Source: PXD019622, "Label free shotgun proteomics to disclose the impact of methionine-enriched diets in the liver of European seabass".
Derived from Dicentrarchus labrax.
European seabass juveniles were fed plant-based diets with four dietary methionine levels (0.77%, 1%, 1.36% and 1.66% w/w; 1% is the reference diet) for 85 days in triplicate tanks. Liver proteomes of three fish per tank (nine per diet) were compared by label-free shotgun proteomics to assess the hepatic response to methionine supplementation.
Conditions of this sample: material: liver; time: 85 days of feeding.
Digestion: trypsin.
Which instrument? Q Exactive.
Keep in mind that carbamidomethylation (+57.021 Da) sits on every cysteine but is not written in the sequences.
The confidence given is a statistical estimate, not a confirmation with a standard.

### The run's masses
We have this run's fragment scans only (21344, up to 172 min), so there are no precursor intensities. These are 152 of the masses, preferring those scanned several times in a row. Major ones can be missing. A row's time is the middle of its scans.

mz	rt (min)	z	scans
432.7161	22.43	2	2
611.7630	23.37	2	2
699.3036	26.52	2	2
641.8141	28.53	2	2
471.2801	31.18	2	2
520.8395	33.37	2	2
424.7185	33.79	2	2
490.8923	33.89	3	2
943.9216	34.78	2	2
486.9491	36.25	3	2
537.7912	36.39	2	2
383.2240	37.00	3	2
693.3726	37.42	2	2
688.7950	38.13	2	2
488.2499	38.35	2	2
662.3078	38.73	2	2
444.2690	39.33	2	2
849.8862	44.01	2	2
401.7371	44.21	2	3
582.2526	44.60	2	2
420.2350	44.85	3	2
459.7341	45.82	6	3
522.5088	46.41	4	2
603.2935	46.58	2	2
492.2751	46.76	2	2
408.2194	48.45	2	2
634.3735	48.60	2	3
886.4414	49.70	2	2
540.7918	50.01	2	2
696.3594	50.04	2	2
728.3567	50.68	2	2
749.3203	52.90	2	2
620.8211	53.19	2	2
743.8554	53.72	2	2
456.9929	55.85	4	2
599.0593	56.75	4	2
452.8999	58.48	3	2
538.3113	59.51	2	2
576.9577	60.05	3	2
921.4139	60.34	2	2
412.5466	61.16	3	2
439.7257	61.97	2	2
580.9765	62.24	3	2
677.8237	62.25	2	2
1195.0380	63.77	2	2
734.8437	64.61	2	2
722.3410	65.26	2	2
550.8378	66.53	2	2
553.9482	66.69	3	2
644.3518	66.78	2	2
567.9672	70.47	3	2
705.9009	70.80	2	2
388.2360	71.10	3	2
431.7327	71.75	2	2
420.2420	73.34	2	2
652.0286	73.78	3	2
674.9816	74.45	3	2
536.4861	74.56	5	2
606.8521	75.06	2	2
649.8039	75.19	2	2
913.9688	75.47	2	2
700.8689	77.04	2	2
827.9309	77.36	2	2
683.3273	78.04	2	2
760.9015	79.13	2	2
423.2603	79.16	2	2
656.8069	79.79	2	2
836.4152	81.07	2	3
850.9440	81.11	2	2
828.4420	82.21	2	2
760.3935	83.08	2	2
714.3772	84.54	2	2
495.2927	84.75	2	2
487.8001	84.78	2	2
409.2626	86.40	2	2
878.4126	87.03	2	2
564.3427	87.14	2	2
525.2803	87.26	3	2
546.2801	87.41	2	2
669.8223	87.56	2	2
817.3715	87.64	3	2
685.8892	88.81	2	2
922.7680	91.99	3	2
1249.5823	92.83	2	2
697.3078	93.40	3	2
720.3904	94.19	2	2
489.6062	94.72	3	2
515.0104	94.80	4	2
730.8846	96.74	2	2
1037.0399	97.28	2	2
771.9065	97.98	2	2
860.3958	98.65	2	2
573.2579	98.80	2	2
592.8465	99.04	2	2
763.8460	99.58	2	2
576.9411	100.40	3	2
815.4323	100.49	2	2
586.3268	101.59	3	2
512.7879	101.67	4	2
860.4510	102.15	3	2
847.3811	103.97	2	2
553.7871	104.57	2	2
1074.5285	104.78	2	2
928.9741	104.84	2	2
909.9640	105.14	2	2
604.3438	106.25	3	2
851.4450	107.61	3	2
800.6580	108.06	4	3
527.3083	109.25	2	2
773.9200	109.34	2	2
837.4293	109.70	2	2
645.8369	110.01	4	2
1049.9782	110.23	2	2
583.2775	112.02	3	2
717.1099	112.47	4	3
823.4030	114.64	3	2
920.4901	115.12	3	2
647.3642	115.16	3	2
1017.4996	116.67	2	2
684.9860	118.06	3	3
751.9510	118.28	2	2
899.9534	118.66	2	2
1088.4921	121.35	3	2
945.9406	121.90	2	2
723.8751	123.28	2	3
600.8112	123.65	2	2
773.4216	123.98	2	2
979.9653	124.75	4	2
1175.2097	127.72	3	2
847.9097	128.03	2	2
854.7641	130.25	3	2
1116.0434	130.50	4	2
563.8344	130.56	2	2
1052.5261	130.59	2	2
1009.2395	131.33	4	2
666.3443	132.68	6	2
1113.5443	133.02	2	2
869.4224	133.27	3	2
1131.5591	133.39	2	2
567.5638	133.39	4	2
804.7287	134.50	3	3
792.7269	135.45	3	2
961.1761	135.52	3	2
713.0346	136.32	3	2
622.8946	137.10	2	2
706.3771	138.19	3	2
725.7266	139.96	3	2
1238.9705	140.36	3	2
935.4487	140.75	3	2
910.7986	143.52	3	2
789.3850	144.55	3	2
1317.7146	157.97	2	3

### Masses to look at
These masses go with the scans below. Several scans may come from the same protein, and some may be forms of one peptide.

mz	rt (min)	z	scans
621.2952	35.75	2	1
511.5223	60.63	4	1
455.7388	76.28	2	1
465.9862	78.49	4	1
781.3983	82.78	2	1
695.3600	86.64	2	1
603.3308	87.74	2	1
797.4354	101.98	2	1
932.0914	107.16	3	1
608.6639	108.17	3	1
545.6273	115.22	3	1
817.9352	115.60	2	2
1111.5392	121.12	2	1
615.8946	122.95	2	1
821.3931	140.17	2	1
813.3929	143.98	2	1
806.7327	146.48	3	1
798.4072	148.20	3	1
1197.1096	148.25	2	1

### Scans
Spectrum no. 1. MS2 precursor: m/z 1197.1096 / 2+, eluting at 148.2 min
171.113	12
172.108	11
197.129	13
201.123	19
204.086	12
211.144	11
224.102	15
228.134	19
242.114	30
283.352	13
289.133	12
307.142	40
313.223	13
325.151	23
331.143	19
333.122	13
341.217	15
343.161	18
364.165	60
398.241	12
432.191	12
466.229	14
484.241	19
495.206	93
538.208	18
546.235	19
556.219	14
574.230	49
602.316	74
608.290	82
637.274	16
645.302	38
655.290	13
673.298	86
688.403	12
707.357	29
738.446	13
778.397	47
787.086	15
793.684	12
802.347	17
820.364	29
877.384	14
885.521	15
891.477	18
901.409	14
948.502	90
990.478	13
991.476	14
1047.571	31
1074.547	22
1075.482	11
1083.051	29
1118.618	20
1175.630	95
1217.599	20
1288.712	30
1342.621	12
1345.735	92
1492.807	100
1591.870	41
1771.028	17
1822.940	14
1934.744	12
Annotation:
y2	307.142
y3	364.165
y4	495.206
y5	608.290
y6	707.357
y7	778.397
y8	891.477
y9	948.502
y10	1047.571
y11	1118.618
y12	1175.630
y13	1288.712
y14	1345.735
y15	1492.807
y16	1591.870
y18	1822.940
y22^2+	1083.051
b8	802.347
b9	901.409
y2-H2O	289.133
y22-NH3^2+	1074.547
a2	201.123
internal AV	171.113
internal PGS-H2O	224.102
internal GLG	228.134
internal PGS	242.114
internal CAV	331.143
internal TCA	333.122
internal LGAV	341.217
internal PGST	343.161
internal TCAV	432.191
internal PGSTCA	574.230
Peptide call: VEPGSTCAVFGLGAVGLAVIMGCK
Match confidence: 0.95
Protein: S-(hydroxymethyl)glutathione dehydrogenase (A0A8C4IBH8)

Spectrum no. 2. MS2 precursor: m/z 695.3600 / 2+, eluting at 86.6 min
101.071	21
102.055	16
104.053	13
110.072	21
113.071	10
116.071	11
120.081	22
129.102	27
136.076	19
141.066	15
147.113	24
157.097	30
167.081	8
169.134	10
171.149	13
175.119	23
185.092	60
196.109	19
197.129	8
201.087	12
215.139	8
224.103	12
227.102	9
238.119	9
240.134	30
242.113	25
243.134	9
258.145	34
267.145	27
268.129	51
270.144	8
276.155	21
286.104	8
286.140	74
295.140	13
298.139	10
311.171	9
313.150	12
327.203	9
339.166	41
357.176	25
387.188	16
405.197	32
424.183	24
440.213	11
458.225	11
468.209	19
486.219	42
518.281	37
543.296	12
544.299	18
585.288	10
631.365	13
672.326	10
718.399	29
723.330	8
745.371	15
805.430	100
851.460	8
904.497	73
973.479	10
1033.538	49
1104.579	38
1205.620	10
Annotation: -
Peptide call: unidentified

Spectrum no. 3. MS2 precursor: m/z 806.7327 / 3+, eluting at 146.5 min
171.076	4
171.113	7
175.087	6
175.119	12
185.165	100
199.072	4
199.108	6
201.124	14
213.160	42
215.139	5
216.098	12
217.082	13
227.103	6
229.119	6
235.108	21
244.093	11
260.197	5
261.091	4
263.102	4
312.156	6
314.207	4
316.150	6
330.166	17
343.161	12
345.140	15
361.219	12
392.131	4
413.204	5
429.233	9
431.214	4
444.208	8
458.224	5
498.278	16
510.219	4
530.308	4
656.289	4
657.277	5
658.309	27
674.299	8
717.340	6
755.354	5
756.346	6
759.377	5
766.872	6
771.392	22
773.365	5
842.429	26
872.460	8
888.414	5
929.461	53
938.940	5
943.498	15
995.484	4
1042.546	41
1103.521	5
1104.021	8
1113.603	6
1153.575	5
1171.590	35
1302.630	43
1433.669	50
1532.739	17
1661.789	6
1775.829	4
Annotation:
y1	175.119
y3	361.219
y4	498.278
y5	658.309
y6	771.392
y7	842.429
y8	929.461
y9	1042.546
y10	1171.590
y11	1302.630
y12	1433.669
y12^2+	717.340
y13	1532.739
y13^2+	766.872
y14	1661.789
y15	1775.829
y15^2+	888.414
y16^2+	938.940
y17^2+	995.484
y19^2+	1103.521
b2	213.160
b3	314.207
b4	429.233
y7-NH3^2+	413.204
y10-H2O	1153.575
a2	185.165
internal TD-H2O	199.072
internal VT	201.124
internal LT	215.139
internal TN	216.098
internal TD	217.082
internal DL	229.119
internal NE	244.093
internal ME	261.091
internal TDL-H2O	312.156
internal VTD	316.150
internal TDL	330.166
internal NEV	343.161
internal TNE	345.140
internal MME	392.131
internal TDLT	431.214
internal DLTN	444.208
internal LTNE	458.224
y19^2+ iso1	1104.021
Peptide call: LVTDLTNEVMMELSALCHSVR
Match confidence: 0.99
Protein: malate synthase (A0A8C4DS55)

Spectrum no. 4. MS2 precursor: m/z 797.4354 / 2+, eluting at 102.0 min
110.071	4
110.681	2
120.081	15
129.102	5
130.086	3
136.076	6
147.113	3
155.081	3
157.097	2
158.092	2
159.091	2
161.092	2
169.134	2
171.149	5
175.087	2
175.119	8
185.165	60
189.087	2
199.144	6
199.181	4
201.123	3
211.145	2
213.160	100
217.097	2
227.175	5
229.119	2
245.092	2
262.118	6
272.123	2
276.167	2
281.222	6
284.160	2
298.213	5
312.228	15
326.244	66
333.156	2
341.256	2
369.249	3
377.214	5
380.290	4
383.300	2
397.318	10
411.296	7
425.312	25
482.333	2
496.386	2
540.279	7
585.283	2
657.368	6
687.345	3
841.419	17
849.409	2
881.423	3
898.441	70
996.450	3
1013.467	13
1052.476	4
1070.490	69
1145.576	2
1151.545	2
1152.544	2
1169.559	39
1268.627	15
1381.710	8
Annotation:
y1	175.119
y2	276.167
y3	377.214
y4	540.279
y5	687.345
y7	841.419
y8	898.441
y9	1013.467
y10	1070.490
y11	1169.559
y11^2+	585.283
y12	1268.627
y13	1381.710
b2	213.160
b3	326.244
b4	425.312
y1-NH3	158.092
y8-NH3	881.423
y9-NH3	996.450
y10-H2O	1052.476
y11-H2O	1151.545
a2	185.165
a4	397.318
internal VG-CO	129.102
internal GP	155.081
internal VG	157.097
internal VV-CO	171.149
internal VV	199.144
internal II-CO	199.181
internal II	227.175
internal VGD	272.123
internal IVV	312.228
internal IVVG	369.249
immonium F	120.081
immonium Y	136.076
y11-H2O iso1	1152.544
Peptide call: VIIVVGDGPGFYTTR
Match confidence: 0.99
Protein: Trifunctional enzyme subunit alpha, mitochondrial (A0A8C4H9J1)

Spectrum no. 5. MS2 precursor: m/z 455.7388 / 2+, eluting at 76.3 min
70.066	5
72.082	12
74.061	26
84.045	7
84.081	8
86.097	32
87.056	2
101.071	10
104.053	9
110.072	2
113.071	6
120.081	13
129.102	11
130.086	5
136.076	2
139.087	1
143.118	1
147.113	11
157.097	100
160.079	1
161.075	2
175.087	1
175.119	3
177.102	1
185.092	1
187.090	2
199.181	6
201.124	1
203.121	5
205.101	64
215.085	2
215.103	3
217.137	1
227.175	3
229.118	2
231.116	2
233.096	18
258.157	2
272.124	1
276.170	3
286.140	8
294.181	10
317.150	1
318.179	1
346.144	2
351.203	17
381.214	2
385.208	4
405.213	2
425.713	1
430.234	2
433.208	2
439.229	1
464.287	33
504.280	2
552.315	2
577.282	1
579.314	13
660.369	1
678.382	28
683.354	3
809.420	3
Annotation:
y1	147.113
y2	294.181
y3	351.203
y4	464.287
y5	579.314
y6	678.382
y7	809.420
y7^2+	405.213
b2	233.096
y1-H2O	129.102
y1-NH3	130.086
y2-H2O	276.170
y6-H2O	660.369
b2-H2O	215.085
a1	74.061
a2	205.101
internal DL-CO	201.124
internal MV-CO	203.121
internal VD	215.103
internal DL	229.118
internal MV	231.116
internal DLG	286.140
internal LGF	318.179
internal MVD	346.144
internal VDLG	385.208
internal DLGF	433.208
immonium V	72.082
immonium K-NH3	84.081
immonium L/I	86.097
immonium M	104.053
immonium F	120.081
Peptide call: TMVDLGFK
Match confidence: 0.99
Protein: Trifunctional enzyme subunit alpha, mitochondrial (A0A8C4H9J1)

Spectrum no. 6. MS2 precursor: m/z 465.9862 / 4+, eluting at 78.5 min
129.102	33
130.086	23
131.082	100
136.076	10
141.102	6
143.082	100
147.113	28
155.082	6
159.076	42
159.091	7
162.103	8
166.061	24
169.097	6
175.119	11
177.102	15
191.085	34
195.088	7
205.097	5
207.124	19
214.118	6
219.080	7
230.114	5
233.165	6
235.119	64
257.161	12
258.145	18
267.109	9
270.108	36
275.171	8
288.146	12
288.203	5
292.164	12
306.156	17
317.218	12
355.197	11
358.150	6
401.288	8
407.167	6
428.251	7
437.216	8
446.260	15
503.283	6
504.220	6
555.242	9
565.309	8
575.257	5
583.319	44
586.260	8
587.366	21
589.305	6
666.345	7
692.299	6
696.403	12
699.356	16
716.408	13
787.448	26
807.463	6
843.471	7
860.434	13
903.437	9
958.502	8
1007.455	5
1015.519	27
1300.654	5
Annotation:
y1	147.113
y3	317.218
y4	446.260
y5	583.319
y5^2+	292.164
y6	696.403
y7	843.471
y8	958.502
y9	1015.519
y12	1300.654
y13^2+	699.356
b2	159.076
b3	230.114
b10	903.437
y1-H2O	129.102
y1-NH3	130.086
y4-H2O	428.251
y5-H2O	565.309
a2	131.082
internal PGD	270.108
internal APH	306.156
internal HPGD	407.167
internal IHEG	437.216
internal PHPGD	504.220
internal PGDIGD	555.242
Peptide call: SAAPHPGDIGDFIHEGLK
Match confidence: 0.99
Protein: Cadherin 2, type 1, N-cadherin (neuronal) (LOC127350795, A0A8C4F3W2)

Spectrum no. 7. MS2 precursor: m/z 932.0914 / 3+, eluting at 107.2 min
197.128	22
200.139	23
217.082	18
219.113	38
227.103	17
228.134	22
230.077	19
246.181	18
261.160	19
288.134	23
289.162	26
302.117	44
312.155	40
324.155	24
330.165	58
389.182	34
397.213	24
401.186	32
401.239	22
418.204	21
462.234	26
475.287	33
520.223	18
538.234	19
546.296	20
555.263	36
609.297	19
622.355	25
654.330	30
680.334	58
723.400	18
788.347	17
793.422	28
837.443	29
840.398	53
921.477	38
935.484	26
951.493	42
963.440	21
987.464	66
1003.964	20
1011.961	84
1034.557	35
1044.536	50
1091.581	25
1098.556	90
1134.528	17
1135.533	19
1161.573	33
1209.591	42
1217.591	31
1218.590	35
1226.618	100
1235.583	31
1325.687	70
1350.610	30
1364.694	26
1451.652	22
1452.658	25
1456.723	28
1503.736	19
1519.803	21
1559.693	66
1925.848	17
Annotation:
y2	289.162
y3	418.204
y4	555.263
y5	654.330
y7	840.398
y8	987.464
y9	1134.528
y10	1235.583
y11	1350.610
y12	1451.652
y16	1925.848
y16^2+	963.440
y17^2+	1011.961
b3	330.165
b14	1559.693
y4-NH3	538.234
y10-H2O^2+	609.297
b2-H2O	197.128
b3-H2O	312.155
internal PPE	324.155
y9 iso1	1135.533
y12 iso1	1452.658
Peptide call: ITDVNDNPPEFTTDTFFGEVHENR
Match confidence: 0.99
Protein: Cadherin 2, type 1, N-cadherin (neuronal) (LOC127350795, A0A8C4F3W2)

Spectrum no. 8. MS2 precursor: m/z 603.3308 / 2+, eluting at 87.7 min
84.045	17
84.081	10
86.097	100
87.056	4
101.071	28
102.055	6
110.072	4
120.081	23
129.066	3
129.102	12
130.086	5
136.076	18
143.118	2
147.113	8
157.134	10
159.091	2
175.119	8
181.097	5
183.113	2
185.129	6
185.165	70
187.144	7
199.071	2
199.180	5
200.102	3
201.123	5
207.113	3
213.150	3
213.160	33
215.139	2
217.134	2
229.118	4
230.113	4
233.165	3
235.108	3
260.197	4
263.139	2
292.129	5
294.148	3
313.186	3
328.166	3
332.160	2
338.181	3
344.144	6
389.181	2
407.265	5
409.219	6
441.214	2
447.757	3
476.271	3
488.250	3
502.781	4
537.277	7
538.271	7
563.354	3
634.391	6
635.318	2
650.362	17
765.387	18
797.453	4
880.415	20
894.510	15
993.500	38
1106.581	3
Annotation:
y1	175.119
y2	338.181
y3	409.219
y4	537.277
y5	650.362
y6	765.387
y7	880.415
y8	993.500
y9	1106.581
b2	213.160
y8-H2O^2+	488.250
a2	185.165
internal QA	200.102
internal LD-CO	201.123
internal AY-CO	207.113
internal LD	229.118
internal AY	235.108
internal LQA	313.186
internal LDD	344.144
immonium Q-NH3	84.045
immonium L/I	86.097
immonium Q	101.071
immonium Y	136.076
Peptide call: VILDDLQAYR
Match confidence: 0.99
Protein: CYRIA/CYRIB Rac1 binding domain-containing protein (LOC127351030, A0A8C4E186)

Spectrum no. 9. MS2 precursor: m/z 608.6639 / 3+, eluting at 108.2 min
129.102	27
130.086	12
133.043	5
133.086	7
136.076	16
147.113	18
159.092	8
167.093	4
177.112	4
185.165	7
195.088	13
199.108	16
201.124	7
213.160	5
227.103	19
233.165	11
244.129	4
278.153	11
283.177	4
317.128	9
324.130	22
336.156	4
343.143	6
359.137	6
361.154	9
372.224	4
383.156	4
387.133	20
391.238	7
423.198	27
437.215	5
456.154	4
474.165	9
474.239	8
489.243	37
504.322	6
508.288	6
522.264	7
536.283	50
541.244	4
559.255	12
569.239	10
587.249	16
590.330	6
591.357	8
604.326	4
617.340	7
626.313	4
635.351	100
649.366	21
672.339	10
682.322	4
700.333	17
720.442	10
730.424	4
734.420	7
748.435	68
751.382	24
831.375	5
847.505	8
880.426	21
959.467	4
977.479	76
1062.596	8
Annotation:
y1	147.113
y2	278.153
y3	391.238
y4	504.322
y5	591.357
y6	751.382
y7	880.426
y8	977.479
y8^2+	489.243
b2	195.088
b3	324.130
b4	423.198
b5	536.283
b6	635.351
b7	748.435
b8	847.505
y1-H2O	129.102
y1-NH3	130.086
y8-H2O	959.467
b6-H2O	617.340
b7-H2O	730.424
a2	167.093
a5	508.288
a7	720.442
internal VL-CO	185.165
internal PE-CO	199.108
internal SL	201.124
internal VL	213.160
internal PE	227.103
internal CSL-H2O	343.143
internal CSL	361.154
internal PEC	387.133
internal PECS	474.165
internal CSLL	474.239
internal PECSL	587.249
internal PECSLL	700.333
immonium C(cam)	133.043
Peptide call: GHEVLVLVPECSLLMK
Match confidence: 0.99
Protein: UDP-glucuronosyltransferase (LOC127365858, A0A8C4HYC9)

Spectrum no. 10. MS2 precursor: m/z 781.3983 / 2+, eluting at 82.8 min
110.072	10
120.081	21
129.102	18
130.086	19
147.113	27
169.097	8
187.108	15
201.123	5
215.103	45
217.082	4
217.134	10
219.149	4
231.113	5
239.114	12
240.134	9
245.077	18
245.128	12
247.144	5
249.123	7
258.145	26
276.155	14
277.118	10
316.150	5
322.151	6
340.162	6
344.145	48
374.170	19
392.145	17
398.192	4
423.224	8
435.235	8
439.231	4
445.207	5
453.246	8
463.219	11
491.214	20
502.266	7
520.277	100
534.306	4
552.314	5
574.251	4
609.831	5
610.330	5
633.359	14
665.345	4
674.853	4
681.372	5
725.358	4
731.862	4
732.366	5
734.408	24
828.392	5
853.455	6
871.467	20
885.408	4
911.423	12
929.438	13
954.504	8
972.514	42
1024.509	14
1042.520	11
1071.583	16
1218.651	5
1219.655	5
Annotation:
y1	147.113
y2	276.155
y3	423.224
y4	520.277
y5	633.359
y6	734.408
y7	871.467
y8	972.514
y9	1071.583
y10	1218.651
y10^2+	609.831
y12^2+	731.862
b2	215.103
b3	344.145
b4	491.214
b7	828.392
b8	929.438
b9	1042.520
y1-H2O	129.102
y1-NH3	130.086
y2-H2O	258.145
y4-H2O	502.266
y7-H2O	853.455
y8-H2O	954.504
y11-H2O^2+	665.345
b8-H2O	911.423
b9-H2O	1024.509
a2	187.108
a3	316.150
a4	463.219
internal VT	201.123
internal DE-CO	217.082
internal PF-CO	217.134
internal FV-CO	219.149
internal TH	239.114
internal DE	245.077
internal PF	245.128
internal FV	247.144
internal EF-CO	249.123
internal EF	277.118
internal THT-H2O	322.151
internal THT	340.162
internal PFE	374.170
internal DEF	392.145
internal VTHT	439.231
internal THTL	453.246
immonium H	110.072
immonium F	120.081
y10^2+ iso1	610.330
y12^2+ iso1	732.366
y10 iso1	1219.655
Peptide call: VDEFVTHTLPFEK
Match confidence: 0.99
Protein: S-(hydroxymethyl)glutathione dehydrogenase (A0A8C4IBH8)

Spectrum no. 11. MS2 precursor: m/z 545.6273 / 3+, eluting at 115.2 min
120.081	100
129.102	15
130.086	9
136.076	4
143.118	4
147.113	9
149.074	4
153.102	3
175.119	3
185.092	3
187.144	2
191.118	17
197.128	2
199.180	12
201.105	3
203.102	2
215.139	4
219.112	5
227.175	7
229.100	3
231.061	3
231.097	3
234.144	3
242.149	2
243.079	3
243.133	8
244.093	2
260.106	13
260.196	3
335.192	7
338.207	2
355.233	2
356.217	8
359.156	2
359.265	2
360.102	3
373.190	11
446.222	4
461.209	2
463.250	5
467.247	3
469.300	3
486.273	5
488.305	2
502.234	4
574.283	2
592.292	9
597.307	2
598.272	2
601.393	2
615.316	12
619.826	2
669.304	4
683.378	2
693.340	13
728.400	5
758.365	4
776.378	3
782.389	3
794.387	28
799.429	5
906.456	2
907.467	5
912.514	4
Annotation:
y1	147.113
y2	234.144
y3	335.192
y4	463.250
y5	592.292
y6	693.340
y7	794.387
y8	907.467
b2	260.106
b3	373.190
b4	486.273
b5	615.316
b6	728.400
y1-H2O	129.102
y1-NH3	130.086
y4-NH3	446.222
y5-H2O	574.283
y7-H2O	776.378
b2-NH3	243.079
b5-H2O	597.307
internal LLE-H2O	338.207
internal QLL	355.233
internal LLE	356.217
internal TEQ	359.156
internal LLEI	469.300
Peptide call: MQLLEIITTEQTSK
Match confidence: 0.99
Protein: Trifunctional enzyme subunit alpha, mitochondrial (A0A8C4H9J1)

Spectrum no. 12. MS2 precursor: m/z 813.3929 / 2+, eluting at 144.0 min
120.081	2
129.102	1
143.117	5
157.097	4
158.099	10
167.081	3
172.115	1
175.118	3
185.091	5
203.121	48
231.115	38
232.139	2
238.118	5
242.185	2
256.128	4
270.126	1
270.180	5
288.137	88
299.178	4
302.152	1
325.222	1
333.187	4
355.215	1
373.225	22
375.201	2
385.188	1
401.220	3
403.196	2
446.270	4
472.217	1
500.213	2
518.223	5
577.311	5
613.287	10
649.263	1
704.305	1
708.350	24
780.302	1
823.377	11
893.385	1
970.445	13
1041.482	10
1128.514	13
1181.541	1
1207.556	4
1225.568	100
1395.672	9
Annotation:
y1	175.118
y2	232.139
y3	333.187
y4	446.270
y5	577.311
y6	708.350
y7	823.377
y8	970.445
y9	1041.482
y10	1128.514
y11	1225.568
y11^2+	613.287
y13	1395.672
b2	231.115
b3	288.137
b4	401.220
y11-H2O	1207.556
b3-H2O	270.126
a2	203.121
a4	373.225
internal VG-CO	129.102
internal VG	157.097
internal PS-H2O	167.081
internal PS	185.091
internal PSA-H2O	238.118
internal PSA	256.128
internal VGL	270.180
internal PSAF	403.196
internal PSAFD	518.223
internal PSAFDM	649.263
immonium F	120.081
Peptide call: MVGLPSAFDMMLTGR
Match confidence: 0.99
Protein: Trifunctional enzyme subunit alpha, mitochondrial (A0A8C4H9J1)

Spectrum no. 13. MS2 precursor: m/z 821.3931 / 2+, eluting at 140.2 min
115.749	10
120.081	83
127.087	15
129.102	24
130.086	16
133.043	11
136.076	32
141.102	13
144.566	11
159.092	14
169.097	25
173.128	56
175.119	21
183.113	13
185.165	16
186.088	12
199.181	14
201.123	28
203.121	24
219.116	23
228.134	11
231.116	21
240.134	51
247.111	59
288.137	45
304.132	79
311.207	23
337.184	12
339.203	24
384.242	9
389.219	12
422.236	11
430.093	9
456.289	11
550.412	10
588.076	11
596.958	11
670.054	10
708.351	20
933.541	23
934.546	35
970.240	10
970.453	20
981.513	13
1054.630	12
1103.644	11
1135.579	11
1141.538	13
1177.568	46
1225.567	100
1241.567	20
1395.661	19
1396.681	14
Relative to scan 12, this peptide measures about 16.00 Da heavier. The peaks in common include scan 12's y1, y6, y8, y11 and y13. Shifted by that mass: scan 12's b2 to 247.111, b3 to 304.132.
Annotation:
y1	175.119
y6	708.351
y8	970.453
y11	1225.567
y13	1395.661
b2	247.111
b3	304.132
b2-CH4SO	183.113
b3-CH4SO	240.134
a2	219.116
immonium F	120.081
Peptide call: M[+15.9949]VGLPSAFDMMLTGR
Match confidence: 0.90
Protein: Trifunctional enzyme subunit alpha, mitochondrial (A0A8C4H9J1)

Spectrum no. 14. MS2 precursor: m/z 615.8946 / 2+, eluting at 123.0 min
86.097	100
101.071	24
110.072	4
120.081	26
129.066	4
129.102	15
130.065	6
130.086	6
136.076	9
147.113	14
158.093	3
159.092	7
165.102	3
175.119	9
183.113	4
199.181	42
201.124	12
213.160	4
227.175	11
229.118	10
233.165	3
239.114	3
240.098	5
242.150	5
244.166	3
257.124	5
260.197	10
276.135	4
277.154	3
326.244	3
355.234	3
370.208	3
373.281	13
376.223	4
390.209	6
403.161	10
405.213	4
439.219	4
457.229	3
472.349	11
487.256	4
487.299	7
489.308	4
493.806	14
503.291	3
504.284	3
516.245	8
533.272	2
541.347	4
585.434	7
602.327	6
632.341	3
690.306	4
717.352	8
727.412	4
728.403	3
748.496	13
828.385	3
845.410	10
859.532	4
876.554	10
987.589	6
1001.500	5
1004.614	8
Annotation:
y1	147.113
y2	260.197
y3	373.281
y4	472.349
y5	585.434
y6	748.496
y7	876.554
y8	1004.614
b2	227.175
b3	355.234
y1-H2O	129.102
y1-NH3	130.086
y7-NH3	859.532
y8-NH3	987.589
a2	199.181
internal LV	213.160
internal LQ	242.150
internal QQ	257.124
internal YL	277.154
internal LVL	326.244
internal LQQ	370.208
internal YLV	376.223
internal QYL	405.213
internal YLVL	489.308
internal QYLV	504.284
internal LQQY	533.272
immonium L/I	86.097
immonium Q	101.071
immonium Y	136.076
Peptide call: LLQQYLVLLK
Match confidence: 0.99
Protein: Peroxisomal membrane protein 2 (pxmp2, A0A8P4G534)

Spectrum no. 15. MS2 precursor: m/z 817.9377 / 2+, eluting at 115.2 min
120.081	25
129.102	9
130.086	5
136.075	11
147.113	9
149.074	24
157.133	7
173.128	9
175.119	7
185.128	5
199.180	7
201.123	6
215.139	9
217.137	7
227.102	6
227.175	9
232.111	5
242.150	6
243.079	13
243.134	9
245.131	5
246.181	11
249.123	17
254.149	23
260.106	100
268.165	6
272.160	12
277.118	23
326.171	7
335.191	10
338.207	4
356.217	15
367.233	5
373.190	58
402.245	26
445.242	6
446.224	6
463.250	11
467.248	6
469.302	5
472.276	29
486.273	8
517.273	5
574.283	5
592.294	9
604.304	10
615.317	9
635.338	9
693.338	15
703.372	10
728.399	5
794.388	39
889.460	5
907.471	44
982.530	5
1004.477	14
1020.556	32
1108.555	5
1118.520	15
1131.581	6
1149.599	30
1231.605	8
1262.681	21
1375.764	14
The same neutral mass as scan 11, in a different charge state and at about the same time. The peaks in common include that scan's b6, y1, y3, y4, y5, y6, y7 and y8.
Annotation:
y1	147.113
y3	335.191
y4	463.250
y5	592.294
y6	693.338
y7	794.388
y8	907.471
y9	1020.556
y10	1149.599
y11	1262.681
y12	1375.764
b2	260.106
b3	373.190
b4	486.273
b5	615.317
b6	728.399
y1-H2O	129.102
y1-NH3	130.086
y4-H2O	445.242
y4-NH3	446.224
y5-H2O	574.283
y8-H2O	889.460
y10-H2O	1131.581
b2-NH3	243.079
a2	232.111
internal LL-CO	199.180
internal IT	215.139
internal LL	227.175
internal QL	242.150
internal LE	243.134
internal LLE-H2O	338.207
internal LLE	356.217
internal LLEI	469.302
Peptide call: MQLLEIITTEQTSK
Match confidence: 0.99
Protein: Trifunctional enzyme subunit alpha, mitochondrial (A0A8C4H9J1)

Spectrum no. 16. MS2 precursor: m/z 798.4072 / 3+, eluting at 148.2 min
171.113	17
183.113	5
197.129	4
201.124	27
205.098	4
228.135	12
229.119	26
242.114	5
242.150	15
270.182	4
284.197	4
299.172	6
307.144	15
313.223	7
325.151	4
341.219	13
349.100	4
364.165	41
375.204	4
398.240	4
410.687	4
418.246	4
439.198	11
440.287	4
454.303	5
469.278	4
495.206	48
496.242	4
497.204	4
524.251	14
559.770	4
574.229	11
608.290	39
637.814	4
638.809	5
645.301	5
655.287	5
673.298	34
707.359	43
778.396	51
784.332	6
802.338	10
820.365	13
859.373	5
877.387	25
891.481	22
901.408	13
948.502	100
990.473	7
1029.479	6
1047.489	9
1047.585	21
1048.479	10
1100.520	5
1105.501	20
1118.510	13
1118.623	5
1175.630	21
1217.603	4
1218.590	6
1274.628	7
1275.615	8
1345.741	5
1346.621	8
Same neutral mass as scan 1, in a different charge state and at about the same time. Recurring here: scan 1's y4, y5, y6, y7, y8, y9, y12 and y14.
Annotation:
y2	307.144
y3	364.165
y4	495.206
y5	608.290
y6	707.359
y7	778.396
y8	891.481
y9	948.502
y12	1175.630
y14	1345.741
b2	229.119
b8	802.338
b9	901.408
b10	1048.479
b11	1105.501
b12	1218.590
b13	1275.615
b8-H2O	784.332
a2	201.124
internal AV	171.113
internal FG	205.098
internal GLG	228.135
internal PGS	242.114
internal LGA	242.150
internal VGL	270.182
internal LAV	284.197
internal GLGA	299.172
internal LGAV	341.219
internal MGC	349.100
internal AVFG	375.204
internal PGSTCA	574.229
Peptide call: VEPGSTCAVFGLGAVGLAVIMGCK
Match confidence: 0.99
Protein: S-(hydroxymethyl)glutathione dehydrogenase (A0A8C4IBH8)

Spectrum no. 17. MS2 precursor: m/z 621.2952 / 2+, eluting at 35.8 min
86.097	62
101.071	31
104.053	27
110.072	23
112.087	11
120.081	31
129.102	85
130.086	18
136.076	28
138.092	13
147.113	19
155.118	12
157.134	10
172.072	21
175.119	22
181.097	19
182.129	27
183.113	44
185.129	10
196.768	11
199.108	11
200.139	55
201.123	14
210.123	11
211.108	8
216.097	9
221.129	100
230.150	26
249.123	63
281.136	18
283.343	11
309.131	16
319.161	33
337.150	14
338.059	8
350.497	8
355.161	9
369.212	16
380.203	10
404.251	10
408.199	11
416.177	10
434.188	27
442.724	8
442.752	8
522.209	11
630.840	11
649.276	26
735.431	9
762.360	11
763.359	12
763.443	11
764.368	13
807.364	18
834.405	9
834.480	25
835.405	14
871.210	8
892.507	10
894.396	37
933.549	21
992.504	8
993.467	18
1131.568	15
Annotation:
y1	147.113
y4	404.251
y8	807.364
y9	894.396
y10	993.467
b2	249.123
y1-H2O	129.102
y1-NH3	130.086
a2	221.129
internal SGA	216.097
immonium F	120.081
Peptide call: TFVSGACDASVK
Match confidence: 0.90
Protein: a variant or close relative of Guanine nucleotide binding protein (G protein), beta polypeptide 1b (gnb1b, A0A8C4D7T8)
Further peaks fit a co-eluting peptide: GGGHVAQIYAIR, 2+, precursor 621.34. Ions: b3 172.072, y1 175.119, b4 309.131, b5 408.199, y6 763.443, y7 834.480, y8 933.549

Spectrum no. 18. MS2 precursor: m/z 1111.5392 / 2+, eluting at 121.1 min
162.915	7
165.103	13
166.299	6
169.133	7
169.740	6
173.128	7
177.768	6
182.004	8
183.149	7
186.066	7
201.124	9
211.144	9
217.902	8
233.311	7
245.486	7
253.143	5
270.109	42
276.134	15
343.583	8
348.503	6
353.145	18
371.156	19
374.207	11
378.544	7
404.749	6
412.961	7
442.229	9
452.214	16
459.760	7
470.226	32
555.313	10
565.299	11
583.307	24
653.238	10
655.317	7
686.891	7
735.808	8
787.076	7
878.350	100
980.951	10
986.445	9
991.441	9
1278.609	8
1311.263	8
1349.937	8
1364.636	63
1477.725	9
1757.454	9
Annotation:
y5	653.238
y7	878.350
y8	991.441
y11	1364.636
y12	1477.725
b2	276.134
internal PGD	270.109
internal PGDT	371.156
internal PLY	374.207
internal PGDTV	470.226
internal PGDTVI	583.307
Peptide call: FQPGDTVIPLYIPQCGECK
Match confidence: 0.90
Protein: a variant or close relative of S-(hydroxymethyl)glutathione dehydrogenase (A0A8C4IBH8)

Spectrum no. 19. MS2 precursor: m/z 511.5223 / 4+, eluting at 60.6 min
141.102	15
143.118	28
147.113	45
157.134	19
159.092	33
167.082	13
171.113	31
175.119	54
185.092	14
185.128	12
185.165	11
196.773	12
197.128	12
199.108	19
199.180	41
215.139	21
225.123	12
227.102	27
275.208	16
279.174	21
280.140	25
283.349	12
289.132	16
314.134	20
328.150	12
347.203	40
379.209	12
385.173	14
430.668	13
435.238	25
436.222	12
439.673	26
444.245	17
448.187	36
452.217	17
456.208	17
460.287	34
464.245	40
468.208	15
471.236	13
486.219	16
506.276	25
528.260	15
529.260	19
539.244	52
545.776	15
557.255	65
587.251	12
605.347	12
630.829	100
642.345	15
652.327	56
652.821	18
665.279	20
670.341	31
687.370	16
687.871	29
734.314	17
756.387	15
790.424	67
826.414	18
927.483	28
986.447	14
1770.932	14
Annotation:
y1	147.113
y2	275.208
y3	435.238
y4	506.276
y5	605.347
y7	790.424
y8	927.483
y8^2+	464.245
y9^2+	545.776
y11^2+	630.829
y12^2+	687.370
b2	199.108
b3	328.150
b5	486.219
b6	557.255
b7	670.341
b5-H2O	468.208
b6-H2O	539.244
b7-H2O	652.327
a2	171.113
a6	529.260
a7	642.345
internal AL-CO	157.134
internal AL	185.128
internal PE	227.102
internal CK	289.132
internal PES	314.134
internal PESA	385.173
internal PESAA	456.208
internal GLYH	471.236
Peptide call: TPESAALIGLYHGQVACKK
Match confidence: 0.99
Protein: Trifunctional enzyme subunit alpha, mitochondrial (A0A8C4H9J1)

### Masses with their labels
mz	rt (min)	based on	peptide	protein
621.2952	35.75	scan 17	TFVSGACDASVK	a variant or close relative of gnb1b
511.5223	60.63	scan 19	TPESAALIGLYHGQVACKK	Trifunctional enzyme subunit alpha, mitochondrial (A0A8C4H9J1)
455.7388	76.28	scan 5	TMVDLGFK	Trifunctional enzyme subunit alpha, mitochondrial (A0A8C4H9J1)
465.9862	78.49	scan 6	SAAPHPGDIGDFIHEGLK	Cadherin 2, type 1, N-cadherin (neuronal) (A0A8C4F3W2)
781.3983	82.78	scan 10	VDEFVTHTLPFEK	S-(hydroxymethyl)glutathione dehydrogenase (A0A8C4IBH8)
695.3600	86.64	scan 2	unlabelled	-
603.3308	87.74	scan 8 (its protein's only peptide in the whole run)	VILDDLQAYR	CYRIA/CYRIB Rac1 binding domain-containing protein (A0A8C4E186) (rests on one peptide)
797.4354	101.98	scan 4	VIIVVGDGPGFYTTR	Trifunctional enzyme subunit alpha, mitochondrial (A0A8C4H9J1)
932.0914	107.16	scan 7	ITDVNDNPPEFTTDTFFGEVHENR	Cadherin 2, type 1, N-cadherin (neuronal) (A0A8C4F3W2)
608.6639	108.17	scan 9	GHEVLVLVPECSLLMK	UDP-glucuronosyltransferase (A0A8C4HYC9)
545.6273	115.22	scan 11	MQLLEIITTEQTSK	Trifunctional enzyme subunit alpha, mitochondrial (A0A8C4H9J1)
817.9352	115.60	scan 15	MQLLEIITTEQTSK	Trifunctional enzyme subunit alpha, mitochondrial (A0A8C4H9J1)
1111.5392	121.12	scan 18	FQPGDTVIPLYIPQCGECK	a variant or close relative of S-(hydroxymethyl)glutathione dehydrogenase (A0A8C4IBH8)
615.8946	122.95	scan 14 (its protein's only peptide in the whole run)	LLQQYLVLLK	pxmp2 (rests on one peptide)
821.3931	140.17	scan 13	M[+15.9949]VGLPSAFDMMLTGR	Trifunctional enzyme subunit alpha, mitochondrial (A0A8C4H9J1)
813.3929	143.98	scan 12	MVGLPSAFDMMLTGR	Trifunctional enzyme subunit alpha, mitochondrial (A0A8C4H9J1)
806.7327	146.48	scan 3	LVTDLTNEVMMELSALCHSVR	malate synthase (A0A8C4DS55)
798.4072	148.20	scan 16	VEPGSTCAVFGLGAVGLAVIMGCK	S-(hydroxymethyl)glutathione dehydrogenase (A0A8C4IBH8)
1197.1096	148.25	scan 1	VEPGSTCAVFGLGAVGLAVIMGCK	S-(hydroxymethyl)glutathione dehydrogenase (A0A8C4IBH8)

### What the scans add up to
- Scans 1, 10, 16 and 18: 3 peptides of S-(hydroxymethyl)glutathione dehydrogenase (A0A8C4IBH8) or of its close relatives.
- Scans 4, 5, 11, 12, 13, 15 and 19: 5 peptides of Trifunctional enzyme subunit alpha, mitochondrial (A0A8C4H9J1). These scans cover residues 172-186, 314-332, 487-500, 516-530 and 602-609 of its 744 residues.
- Scans 6 and 7: 2 peptides of Cadherin 2, type 1, N-cadherin (neuronal) (LOC127350795, A0A8C4F3W2). These scans cover residues 386-409 and 837-854 of its 919 residues.